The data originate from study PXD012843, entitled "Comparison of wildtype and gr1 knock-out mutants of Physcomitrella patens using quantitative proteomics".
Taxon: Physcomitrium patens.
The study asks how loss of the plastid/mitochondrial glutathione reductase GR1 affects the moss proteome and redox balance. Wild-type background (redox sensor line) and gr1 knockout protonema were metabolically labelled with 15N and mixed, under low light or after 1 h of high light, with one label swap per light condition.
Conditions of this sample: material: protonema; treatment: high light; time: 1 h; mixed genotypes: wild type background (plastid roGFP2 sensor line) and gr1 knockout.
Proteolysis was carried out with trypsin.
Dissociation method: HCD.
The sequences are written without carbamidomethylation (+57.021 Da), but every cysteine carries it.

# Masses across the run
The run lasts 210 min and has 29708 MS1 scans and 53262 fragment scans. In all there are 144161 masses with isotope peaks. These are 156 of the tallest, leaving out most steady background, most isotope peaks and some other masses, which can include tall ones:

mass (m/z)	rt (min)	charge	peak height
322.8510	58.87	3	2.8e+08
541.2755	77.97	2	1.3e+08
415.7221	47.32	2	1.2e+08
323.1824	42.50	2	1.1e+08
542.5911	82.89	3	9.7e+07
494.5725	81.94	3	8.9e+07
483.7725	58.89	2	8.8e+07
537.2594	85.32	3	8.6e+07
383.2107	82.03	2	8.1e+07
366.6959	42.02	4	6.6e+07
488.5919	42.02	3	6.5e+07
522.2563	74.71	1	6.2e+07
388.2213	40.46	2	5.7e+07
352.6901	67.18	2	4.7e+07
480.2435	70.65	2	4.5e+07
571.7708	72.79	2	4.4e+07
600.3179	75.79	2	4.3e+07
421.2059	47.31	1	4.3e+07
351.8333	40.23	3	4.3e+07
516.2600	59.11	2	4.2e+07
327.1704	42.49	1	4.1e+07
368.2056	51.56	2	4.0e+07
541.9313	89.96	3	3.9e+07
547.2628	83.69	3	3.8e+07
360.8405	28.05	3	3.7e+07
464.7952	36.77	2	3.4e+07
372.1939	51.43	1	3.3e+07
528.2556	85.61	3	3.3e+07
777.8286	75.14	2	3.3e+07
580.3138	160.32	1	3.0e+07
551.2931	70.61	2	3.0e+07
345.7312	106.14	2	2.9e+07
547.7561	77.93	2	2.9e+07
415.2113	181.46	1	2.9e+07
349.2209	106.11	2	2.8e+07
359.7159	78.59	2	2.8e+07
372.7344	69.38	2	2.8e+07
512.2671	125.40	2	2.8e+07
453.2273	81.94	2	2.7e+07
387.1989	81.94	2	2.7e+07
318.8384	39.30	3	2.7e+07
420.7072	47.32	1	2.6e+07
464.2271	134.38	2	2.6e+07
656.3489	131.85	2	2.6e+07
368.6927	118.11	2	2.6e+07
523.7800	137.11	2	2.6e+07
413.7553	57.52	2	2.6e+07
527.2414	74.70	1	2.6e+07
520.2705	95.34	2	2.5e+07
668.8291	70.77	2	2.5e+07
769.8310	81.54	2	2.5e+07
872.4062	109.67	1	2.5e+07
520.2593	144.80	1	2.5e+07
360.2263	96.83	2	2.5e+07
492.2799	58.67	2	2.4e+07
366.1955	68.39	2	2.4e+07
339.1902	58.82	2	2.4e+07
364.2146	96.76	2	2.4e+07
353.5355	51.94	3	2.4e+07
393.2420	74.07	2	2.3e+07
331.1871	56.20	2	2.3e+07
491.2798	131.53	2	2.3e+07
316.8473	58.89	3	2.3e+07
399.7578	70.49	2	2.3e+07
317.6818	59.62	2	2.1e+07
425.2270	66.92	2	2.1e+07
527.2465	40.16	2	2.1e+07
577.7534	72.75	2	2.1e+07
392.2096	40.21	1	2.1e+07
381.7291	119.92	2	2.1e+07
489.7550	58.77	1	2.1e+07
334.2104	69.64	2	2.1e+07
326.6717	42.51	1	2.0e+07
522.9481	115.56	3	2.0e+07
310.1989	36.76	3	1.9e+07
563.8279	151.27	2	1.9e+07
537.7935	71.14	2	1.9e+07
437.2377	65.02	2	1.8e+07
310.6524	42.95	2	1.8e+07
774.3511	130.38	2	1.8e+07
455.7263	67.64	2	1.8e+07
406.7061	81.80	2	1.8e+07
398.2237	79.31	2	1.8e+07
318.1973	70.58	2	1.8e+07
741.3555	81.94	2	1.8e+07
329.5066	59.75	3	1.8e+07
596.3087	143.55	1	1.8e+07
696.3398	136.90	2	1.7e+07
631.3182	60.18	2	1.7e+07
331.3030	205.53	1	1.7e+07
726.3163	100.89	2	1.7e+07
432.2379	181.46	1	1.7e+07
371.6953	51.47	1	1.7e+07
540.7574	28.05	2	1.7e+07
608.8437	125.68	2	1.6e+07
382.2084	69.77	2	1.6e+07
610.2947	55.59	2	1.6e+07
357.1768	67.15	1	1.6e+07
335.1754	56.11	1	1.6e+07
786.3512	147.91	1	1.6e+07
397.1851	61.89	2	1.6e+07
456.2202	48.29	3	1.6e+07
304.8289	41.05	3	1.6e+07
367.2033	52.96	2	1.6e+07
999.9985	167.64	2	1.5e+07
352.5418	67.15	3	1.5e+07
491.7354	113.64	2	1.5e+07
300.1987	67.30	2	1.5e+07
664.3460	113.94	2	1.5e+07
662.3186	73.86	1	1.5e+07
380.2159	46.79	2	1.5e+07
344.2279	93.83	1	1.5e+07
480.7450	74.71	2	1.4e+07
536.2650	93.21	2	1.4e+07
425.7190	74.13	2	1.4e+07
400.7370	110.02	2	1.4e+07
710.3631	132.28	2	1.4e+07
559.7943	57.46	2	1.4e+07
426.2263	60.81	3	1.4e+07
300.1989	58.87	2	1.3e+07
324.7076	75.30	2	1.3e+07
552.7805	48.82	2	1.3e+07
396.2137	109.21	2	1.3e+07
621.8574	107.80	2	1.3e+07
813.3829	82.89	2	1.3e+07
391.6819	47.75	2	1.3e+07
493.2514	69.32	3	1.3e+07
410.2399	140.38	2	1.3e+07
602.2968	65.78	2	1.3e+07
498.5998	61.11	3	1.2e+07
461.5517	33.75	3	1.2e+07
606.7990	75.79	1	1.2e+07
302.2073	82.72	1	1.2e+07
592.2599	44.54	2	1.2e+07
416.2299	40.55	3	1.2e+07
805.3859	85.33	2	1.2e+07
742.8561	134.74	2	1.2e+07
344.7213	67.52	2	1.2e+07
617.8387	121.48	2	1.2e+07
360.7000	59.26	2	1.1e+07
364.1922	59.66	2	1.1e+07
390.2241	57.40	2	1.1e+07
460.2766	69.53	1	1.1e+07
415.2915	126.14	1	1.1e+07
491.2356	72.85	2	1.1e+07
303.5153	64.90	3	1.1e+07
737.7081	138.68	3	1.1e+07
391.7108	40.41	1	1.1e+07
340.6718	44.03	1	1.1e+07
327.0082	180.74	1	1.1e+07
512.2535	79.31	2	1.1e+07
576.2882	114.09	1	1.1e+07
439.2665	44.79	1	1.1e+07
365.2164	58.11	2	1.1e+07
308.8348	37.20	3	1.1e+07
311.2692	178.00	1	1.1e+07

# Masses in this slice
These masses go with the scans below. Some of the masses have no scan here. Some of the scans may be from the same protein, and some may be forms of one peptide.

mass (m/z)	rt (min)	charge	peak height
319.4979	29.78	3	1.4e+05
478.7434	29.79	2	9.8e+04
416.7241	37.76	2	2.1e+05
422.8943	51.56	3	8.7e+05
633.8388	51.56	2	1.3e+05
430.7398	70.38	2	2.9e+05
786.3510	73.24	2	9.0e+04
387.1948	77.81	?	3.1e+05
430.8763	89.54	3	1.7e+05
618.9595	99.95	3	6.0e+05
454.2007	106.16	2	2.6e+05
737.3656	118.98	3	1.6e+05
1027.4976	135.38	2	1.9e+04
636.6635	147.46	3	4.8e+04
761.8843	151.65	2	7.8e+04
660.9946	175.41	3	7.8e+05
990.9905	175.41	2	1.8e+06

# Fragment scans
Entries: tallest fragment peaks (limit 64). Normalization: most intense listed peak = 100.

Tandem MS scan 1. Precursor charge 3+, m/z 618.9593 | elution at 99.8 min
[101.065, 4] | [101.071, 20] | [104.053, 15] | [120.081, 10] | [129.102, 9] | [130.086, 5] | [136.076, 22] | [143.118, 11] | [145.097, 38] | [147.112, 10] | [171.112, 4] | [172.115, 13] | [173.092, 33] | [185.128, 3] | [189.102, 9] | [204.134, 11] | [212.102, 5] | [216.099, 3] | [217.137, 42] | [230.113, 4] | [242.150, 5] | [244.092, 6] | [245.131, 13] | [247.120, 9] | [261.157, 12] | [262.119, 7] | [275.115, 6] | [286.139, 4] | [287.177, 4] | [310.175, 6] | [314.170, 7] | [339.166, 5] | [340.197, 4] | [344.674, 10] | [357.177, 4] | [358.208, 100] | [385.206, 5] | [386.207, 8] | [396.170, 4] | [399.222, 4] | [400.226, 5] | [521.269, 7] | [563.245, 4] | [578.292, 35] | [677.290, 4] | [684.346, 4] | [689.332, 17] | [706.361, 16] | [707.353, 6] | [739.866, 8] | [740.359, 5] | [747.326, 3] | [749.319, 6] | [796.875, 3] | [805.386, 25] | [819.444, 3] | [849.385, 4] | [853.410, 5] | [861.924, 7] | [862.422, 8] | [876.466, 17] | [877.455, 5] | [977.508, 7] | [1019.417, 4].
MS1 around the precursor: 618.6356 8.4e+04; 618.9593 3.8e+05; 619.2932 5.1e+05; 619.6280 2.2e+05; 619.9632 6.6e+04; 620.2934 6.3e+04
Candidate peptides:
#1 TAENFNNSTGLQGYPGGK (very high)
Source protein: Chlorophyll a-b binding protein, chloroplastic (LOC112288524, A0A2K1LAV5)
Labelled peaks: 101.071: immonium Q; 120.081: immonium F; 129.102: y1-18; 130.086: y1-17; 136.076: immonium Y; 143.118: internal GL-28; 145.097: a2; 147.112: y1; 171.112: internal GL; 173.092: b2; 204.134: y2; 212.102: internal PGG; 216.099: internal EN-28; 242.150: internal LQ; 244.092: internal EN; 261.157: y3; 262.119: internal NF; 340.197: y4-18; 358.208: y4; 521.269: y5; 563.245: b5; 578.292: y6; 677.290: b6; 689.332: y7-17; 706.361: y7; 819.444: y8; 876.466: y9; 977.508: y10; 1019.417: b10-17

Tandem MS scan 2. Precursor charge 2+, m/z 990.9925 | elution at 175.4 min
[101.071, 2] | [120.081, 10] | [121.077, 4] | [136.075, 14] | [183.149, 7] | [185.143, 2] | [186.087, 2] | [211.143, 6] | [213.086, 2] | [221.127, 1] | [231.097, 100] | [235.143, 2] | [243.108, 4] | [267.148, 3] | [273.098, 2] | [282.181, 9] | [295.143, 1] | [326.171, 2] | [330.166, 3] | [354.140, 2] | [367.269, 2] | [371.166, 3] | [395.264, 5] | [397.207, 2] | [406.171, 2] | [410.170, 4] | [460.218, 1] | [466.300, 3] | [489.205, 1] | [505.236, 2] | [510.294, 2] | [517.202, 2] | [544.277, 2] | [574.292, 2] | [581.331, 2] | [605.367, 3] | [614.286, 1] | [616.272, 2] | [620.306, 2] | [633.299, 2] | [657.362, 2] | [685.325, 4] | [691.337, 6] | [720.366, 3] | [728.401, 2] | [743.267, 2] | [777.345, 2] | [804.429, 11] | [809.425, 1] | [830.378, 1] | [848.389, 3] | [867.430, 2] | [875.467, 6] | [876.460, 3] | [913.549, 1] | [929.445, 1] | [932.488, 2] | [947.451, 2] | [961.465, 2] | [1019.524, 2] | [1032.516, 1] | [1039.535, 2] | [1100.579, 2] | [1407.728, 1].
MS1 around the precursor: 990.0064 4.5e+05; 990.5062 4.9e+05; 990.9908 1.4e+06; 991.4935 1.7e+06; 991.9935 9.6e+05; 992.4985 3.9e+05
Candidate peptides:
#1 FFDPLALAGSVQGGQYVPD (very high)
Source protein: Chlorophyll a-b binding protein, chloroplastic (LOC112288524, A0A2K1LAV5)
Labelled peaks: 101.071: immonium Q; 120.081: immonium F; 136.075: immonium Y; 183.149: internal PL-28; 186.087: internal QG; 211.143: internal PL; 213.086: y2-18; 231.097: y2; 243.108: internal QGG; 267.148: a2; 282.181: internal PLA; 295.143: b2; 326.171: internal DPL; 330.166: y3; 371.166: internal QGGQ; 395.264: internal PLAL; 397.207: internal DPLA; 406.171: internal GGQY; 410.170: b3; 466.300: internal PLALA; 620.306: b5; 691.337: b6; 804.429: b7; 875.467: b8; 932.488: b9; 1019.524: b10; 1100.579: b11-18

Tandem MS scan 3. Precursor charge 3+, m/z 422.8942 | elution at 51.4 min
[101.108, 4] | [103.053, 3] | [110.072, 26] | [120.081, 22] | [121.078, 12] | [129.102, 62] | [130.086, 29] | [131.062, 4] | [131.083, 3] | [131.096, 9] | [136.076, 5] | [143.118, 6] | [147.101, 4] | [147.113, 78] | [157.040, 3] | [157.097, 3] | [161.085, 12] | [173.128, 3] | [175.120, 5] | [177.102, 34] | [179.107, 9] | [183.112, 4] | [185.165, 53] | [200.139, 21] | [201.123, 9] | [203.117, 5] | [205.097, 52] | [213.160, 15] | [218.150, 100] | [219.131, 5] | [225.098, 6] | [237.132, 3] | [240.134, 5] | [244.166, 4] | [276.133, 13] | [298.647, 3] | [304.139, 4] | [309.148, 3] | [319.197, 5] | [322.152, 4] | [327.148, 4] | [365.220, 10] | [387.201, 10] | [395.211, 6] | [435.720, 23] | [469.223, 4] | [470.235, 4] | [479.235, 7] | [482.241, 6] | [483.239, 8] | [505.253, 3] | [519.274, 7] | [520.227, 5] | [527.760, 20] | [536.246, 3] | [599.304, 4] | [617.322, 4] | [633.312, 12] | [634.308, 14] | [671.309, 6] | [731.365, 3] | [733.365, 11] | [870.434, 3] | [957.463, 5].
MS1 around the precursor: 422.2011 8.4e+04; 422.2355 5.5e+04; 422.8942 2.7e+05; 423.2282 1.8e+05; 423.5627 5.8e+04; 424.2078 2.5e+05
Candidate peptides:
#1 VLPSHVDAETAK (very high)
Source protein: Nitrate reductase (Nia1;1, Q4LEW9)
Labelled peaks: 101.108: immonium K; 110.072: immonium H; 129.102: y1-18; 130.086: y1-17; 147.113: y1; 185.165: a2; 200.139: y2-18; 201.123: y2-17; 213.160: b2; 218.150: y2; 225.098: internal SH; 304.139: internal PSH-18; 319.197: y3; 322.152: internal PSH; 435.720: y8^2; 470.235: y9-18^2; 479.235: y9^2; 519.274: y5; 527.760: y10^2; 536.246: internal PSHVD; 634.308: y6; 733.365: y7; 870.434: y8; 957.463: y9

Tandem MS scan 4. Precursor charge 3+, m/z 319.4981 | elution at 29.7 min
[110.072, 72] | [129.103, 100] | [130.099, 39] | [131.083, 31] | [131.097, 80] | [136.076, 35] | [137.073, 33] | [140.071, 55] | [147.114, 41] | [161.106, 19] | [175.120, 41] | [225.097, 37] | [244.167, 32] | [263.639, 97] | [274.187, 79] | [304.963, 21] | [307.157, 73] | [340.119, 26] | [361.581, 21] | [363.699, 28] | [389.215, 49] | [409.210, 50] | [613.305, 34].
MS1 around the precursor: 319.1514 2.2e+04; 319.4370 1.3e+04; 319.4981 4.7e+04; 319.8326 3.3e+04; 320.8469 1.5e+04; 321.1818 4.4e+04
Candidate peptides:
#1 ETLSHDVR (very high)
Source protein: a variant or close relative of Nitrate reductase (Nia1;1, Q4LEW9)
Labelled peaks: 110.072: immonium H; 175.120: y1; 225.097: internal SH; 263.639: y4^2; 274.187: y2; 307.157: y5^2; 363.699: y6^2; 389.215: y3; 613.305: y5

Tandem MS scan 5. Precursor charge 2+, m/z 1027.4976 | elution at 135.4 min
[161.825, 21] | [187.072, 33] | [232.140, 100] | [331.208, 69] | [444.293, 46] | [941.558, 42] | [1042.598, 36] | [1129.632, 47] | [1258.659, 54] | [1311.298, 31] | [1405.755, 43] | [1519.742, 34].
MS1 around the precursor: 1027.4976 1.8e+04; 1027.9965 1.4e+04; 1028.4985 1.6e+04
Candidate peptides:
#1 GESSSSGGFESTGLNNVIVGR (high)
Source protein: Putative two-pore calcium channel (PpTPC1, Q05KM6)
Labelled peaks: 187.072: b2; 232.140: y2; 331.208: y3; 444.293: y4; 941.558: y9; 1042.598: y10; 1129.632: y11; 1258.659: y12; 1405.755: y13

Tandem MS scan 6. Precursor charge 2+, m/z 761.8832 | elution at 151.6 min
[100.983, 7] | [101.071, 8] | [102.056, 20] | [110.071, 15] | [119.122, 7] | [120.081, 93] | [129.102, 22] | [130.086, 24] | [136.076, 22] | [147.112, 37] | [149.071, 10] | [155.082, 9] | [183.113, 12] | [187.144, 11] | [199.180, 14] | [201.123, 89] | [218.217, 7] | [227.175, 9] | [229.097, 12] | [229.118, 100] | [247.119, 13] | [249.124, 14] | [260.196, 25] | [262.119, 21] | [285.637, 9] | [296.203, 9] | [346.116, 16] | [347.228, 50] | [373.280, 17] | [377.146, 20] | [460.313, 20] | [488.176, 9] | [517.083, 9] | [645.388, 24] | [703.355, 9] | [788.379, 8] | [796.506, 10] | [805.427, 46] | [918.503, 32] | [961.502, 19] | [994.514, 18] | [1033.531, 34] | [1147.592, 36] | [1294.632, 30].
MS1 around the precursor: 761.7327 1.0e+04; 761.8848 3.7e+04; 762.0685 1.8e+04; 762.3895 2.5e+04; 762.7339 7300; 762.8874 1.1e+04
Candidate peptides:
#1 VEFNDLCNAISLK (very high)
Source protein: Putative two-pore calcium channel (PpTPC1, Q05KM6)
Labelled peaks: 102.056: immonium E; 120.081: immonium F; 129.102: y1-18; 130.086: y1-17; 147.112: y1; 201.123: a2; 229.118: b2; 260.196: y2; 262.119: internal FN; 346.116: internal CNA; 347.228: y3; 377.146: internal FND; 460.313: y4; 645.388: y6; 805.427: y7; 918.503: y8; 1033.531: y9; 1294.632: y11

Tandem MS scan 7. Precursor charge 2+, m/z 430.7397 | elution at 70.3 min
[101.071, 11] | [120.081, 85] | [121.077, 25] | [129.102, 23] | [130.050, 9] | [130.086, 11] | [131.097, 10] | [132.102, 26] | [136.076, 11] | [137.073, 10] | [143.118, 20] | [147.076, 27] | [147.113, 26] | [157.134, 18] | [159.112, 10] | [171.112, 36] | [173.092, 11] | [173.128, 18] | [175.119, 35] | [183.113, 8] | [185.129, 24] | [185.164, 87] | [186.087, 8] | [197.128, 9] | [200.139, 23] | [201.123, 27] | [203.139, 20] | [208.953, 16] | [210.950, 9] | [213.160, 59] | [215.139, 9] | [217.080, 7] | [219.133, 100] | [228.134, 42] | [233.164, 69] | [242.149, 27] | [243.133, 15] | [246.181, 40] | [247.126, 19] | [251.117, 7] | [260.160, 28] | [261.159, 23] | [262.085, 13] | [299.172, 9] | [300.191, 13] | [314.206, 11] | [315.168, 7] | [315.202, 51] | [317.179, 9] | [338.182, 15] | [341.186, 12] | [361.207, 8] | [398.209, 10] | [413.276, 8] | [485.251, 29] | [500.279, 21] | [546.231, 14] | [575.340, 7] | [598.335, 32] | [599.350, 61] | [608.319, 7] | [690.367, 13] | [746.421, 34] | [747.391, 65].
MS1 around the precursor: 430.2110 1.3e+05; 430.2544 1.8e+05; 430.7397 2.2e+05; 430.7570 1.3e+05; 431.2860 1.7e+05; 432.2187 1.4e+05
Candidate peptides:
#1 IGDTIDVK (very high)
Source protein: a variant or close relative of Nitrate reductase (Nia1;1, Q4LEW9)
Labelled peaks: 129.102: y1-18; 130.086: y1-17; 143.118: a2; 147.113: y1; 171.112: b2; 246.181: y2; 361.207: y3; 575.340: y5; 690.367: y6; 747.391: y7

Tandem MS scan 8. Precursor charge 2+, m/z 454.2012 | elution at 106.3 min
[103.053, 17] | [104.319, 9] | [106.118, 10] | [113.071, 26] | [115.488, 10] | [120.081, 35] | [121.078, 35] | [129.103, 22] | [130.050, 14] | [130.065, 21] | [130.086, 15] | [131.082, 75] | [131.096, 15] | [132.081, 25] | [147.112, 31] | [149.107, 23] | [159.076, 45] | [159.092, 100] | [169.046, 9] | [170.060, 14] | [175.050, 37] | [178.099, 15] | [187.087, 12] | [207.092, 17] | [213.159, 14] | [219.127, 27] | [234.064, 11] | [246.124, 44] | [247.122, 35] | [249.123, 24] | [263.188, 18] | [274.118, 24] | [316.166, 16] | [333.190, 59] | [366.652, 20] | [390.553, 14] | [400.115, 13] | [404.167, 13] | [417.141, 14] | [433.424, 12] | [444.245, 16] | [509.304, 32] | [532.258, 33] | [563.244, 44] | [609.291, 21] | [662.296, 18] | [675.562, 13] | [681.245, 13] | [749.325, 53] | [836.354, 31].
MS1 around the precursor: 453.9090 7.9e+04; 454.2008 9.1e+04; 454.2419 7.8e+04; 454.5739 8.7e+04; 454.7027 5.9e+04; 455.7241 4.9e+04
Candidate peptides:
#1 ASWDDWK (very high)
Source protein: Nitrate reductase (Nia1;1, Q4LEW9)
Labelled peaks: 129.103: y1-18; 130.086: y1-17; 131.082: a2; 147.112: y1; 159.076: b2; 159.092: immonium W; 316.166: y2-17; 333.190: y2; 366.652: y5-17^2; 417.141: internal WDD; 563.244: y4; 749.325: y5; 836.354: y6

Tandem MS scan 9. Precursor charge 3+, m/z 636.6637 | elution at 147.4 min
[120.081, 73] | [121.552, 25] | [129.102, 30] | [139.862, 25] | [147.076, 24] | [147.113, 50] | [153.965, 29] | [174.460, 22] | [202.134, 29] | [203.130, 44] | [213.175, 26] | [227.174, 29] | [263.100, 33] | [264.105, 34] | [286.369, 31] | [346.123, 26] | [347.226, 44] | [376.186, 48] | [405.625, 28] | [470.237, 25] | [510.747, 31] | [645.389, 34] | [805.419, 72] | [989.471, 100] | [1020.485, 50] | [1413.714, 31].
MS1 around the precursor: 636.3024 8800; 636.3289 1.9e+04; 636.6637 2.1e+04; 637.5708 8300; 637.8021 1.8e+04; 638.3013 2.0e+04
Candidate peptides:
#1 IDRVEFNDLCNAISLK selected as M+1 (high)
Source protein: Putative two-pore calcium channel (PpTPC1, Q05KM6)
Labelled peaks: 120.081: immonium F; 129.102: y1-18; 147.113: y1; 347.226: y3; 376.186: internal VEF; 645.389: y6; 805.419: y7; 989.471: b8

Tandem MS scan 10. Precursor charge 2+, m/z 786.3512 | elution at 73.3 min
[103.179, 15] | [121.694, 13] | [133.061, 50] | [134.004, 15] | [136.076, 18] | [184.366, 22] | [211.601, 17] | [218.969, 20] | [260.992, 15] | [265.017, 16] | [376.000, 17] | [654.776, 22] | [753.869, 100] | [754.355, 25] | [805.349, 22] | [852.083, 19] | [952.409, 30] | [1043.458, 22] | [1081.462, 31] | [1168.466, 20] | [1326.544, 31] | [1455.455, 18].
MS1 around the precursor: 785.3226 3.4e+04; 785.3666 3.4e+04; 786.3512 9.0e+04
Candidate peptides:
#1 RGESSSSGGFESTGLN (high)
Source protein: Putative two-pore calcium channel (PpTPC1, Q05KM6)
Labelled peaks: 133.061: y1; 654.776: b14-18^2; 805.349: b9; 952.409: b10; 1081.462: b11; 1168.466: b12; 1326.544: b14

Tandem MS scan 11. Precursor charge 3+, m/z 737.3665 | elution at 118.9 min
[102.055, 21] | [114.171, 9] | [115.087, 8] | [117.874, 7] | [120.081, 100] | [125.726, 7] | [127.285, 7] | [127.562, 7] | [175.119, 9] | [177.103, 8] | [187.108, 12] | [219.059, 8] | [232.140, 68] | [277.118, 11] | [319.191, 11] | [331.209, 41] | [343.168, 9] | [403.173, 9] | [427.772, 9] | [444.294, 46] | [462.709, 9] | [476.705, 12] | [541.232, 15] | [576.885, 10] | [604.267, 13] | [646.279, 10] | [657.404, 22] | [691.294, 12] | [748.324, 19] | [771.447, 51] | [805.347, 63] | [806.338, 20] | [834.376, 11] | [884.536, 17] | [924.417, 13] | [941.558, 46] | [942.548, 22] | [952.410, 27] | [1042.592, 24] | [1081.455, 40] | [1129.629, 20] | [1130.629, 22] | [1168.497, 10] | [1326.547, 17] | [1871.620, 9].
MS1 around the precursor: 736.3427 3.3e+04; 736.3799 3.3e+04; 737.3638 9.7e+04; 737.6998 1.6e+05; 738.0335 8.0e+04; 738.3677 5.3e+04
Compared with scan 5, the neutral mass is about 156.10 Da heavier. The peaks in common include scan 5's y2, y3, y4, y9, y10 and y11. Shifted by that mass: scan 5's b2 to 343.168 (b3 here).
Candidate peptides:
#1 RGESSSSGGFESTGLNNVIVGR (very high)
Source protein: Putative two-pore calcium channel (PpTPC1, Q05KM6)
Labelled peaks: 102.055: immonium E; 120.081: immonium F; 175.119: y1; 232.140: y2; 277.118: internal FE; 331.209: y3; 343.168: b3; 403.173: b9^2; 444.294: y4; 476.705: b10^2; 541.232: b11^2; 604.267: b6; 657.404: y6; 691.294: b7; 748.324: b8; 771.447: y7; 805.347: b9; 834.376: b17^2; 884.536: y8; 924.417: a10; 941.558: y9; 952.410: b10; 1042.592: y10; 1081.455: b11; 1129.629: y11; 1130.629: y11 13C; 1168.497: b12; 1326.547: b14

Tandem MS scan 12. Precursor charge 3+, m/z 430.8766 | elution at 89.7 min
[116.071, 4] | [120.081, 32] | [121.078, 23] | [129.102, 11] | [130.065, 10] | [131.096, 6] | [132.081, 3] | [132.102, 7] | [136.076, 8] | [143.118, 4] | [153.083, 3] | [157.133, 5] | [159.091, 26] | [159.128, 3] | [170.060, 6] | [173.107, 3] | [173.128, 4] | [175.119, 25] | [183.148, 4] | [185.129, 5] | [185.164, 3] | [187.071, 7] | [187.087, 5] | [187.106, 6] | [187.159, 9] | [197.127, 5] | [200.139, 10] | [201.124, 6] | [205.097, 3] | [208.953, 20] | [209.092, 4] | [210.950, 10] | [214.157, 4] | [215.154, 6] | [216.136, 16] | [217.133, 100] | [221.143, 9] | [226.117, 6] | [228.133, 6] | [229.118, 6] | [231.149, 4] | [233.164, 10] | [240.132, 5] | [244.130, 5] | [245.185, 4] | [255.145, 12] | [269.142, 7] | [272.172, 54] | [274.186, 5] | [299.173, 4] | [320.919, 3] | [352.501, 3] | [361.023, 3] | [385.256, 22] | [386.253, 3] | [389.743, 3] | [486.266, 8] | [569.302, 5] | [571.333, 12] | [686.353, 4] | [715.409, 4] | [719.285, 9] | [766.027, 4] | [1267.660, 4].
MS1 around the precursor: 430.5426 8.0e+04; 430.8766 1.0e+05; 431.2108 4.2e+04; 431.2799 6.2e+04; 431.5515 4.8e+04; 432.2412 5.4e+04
Candidate peptides:
#1 DKGTSDDWIPR selected as M+1 (very high)
Source protein: Nitrate reductase (Nia1;1, Q4LEW9)
Labelled peaks: 159.091: immonium W; 175.119: y1; 216.136: a2; 226.117: b2-18; 244.130: b2; 255.145: y2-17; 272.172: y2; 385.256: y3; 571.333: y4; 719.285: b7

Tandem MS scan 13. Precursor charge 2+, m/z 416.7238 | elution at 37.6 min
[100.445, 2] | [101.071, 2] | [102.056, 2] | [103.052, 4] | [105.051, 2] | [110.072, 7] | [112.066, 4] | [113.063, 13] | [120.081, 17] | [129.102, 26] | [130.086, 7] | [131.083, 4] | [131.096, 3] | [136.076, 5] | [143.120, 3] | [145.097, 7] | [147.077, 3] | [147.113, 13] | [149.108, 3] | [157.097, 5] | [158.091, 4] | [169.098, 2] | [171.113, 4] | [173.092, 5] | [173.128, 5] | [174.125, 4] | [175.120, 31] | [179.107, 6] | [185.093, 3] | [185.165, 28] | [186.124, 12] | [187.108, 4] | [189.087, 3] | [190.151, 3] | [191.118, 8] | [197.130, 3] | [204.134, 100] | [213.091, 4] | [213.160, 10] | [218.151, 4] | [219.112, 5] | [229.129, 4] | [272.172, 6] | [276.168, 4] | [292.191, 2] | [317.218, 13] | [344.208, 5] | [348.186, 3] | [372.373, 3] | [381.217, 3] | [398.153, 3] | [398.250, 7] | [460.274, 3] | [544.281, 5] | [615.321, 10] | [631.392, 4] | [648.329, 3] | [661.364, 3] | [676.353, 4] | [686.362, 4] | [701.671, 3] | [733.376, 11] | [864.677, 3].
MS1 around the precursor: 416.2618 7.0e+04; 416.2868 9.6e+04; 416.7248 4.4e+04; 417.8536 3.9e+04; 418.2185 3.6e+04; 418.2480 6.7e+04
Candidate peptides:
#1 VGDTIEAK (moderate)
Source protein: Nitrate reductase (Nia1;1, Q4LEW9), if the peptide is right
Labelled peaks: 102.056: immonium E; 129.102: a2; 130.086: y1-17; 147.113: y1; 157.097: b2; 218.151: y2; 460.274: y4; 676.353: y6; 733.376: y7

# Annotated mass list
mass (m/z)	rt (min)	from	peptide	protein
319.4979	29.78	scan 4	ETLSHDVR	a variant or close relative of Nia1;1
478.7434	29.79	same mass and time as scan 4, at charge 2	ETLSHDVR	a variant or close relative of Nia1;1
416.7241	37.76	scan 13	VGDTIEAK (uncertain)	Nia1;1, if the peptide is right
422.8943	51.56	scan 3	VLPSHVDAETAK	Nia1;1
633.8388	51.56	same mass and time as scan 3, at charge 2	VLPSHVDAETAK	Nia1;1
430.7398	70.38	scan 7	IGDTIDVK	a variant or close relative of Nia1;1
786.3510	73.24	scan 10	RGESSSSGGFESTGLN	PpTPC1
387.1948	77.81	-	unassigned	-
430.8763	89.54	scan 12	DKGTSDDWIPR selected as M+1	Nia1;1
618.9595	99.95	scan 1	TAENFNNSTGLQGYPGGK	Chlorophyll a-b binding protein, chloroplastic (A0A2K1LAV5)
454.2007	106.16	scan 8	ASWDDWK	Nia1;1
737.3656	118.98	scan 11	RGESSSSGGFESTGLNNVIVGR	PpTPC1
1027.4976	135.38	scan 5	GESSSSGGFESTGLNNVIVGR	PpTPC1
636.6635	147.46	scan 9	IDRVEFNDLCNAISLK selected as M+1	PpTPC1
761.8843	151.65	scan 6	VEFNDLCNAISLK	PpTPC1
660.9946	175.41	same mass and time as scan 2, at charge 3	FFDPLALAGSVQGGQYVPD	Chlorophyll a-b binding protein, chloroplastic (A0A2K1LAV5)
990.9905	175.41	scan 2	FFDPLALAGSVQGGQYVPD	Chlorophyll a-b binding protein, chloroplastic (A0A2K1LAV5)

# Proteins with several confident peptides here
- Scans 1 and 2: 2 peptides of Chlorophyll a-b binding protein, chloroplastic (LOC112288524, A0A2K1LAV5). These scans cover residues 187-223 of its 264 residues.
- Scans 3, 4, 7, 8 and 12: 5 peptides of Nitrate reductase (Nia1;1, Q4LEW9) or of its close relatives. Scan 13 may belong here too.
- Scans 5, 6, 9, 10 and 11: 5 peptides of Putative two-pore calcium channel (PpTPC1, Q05KM6). These scans cover residues 15-36 and 400-415 of its 752 residues.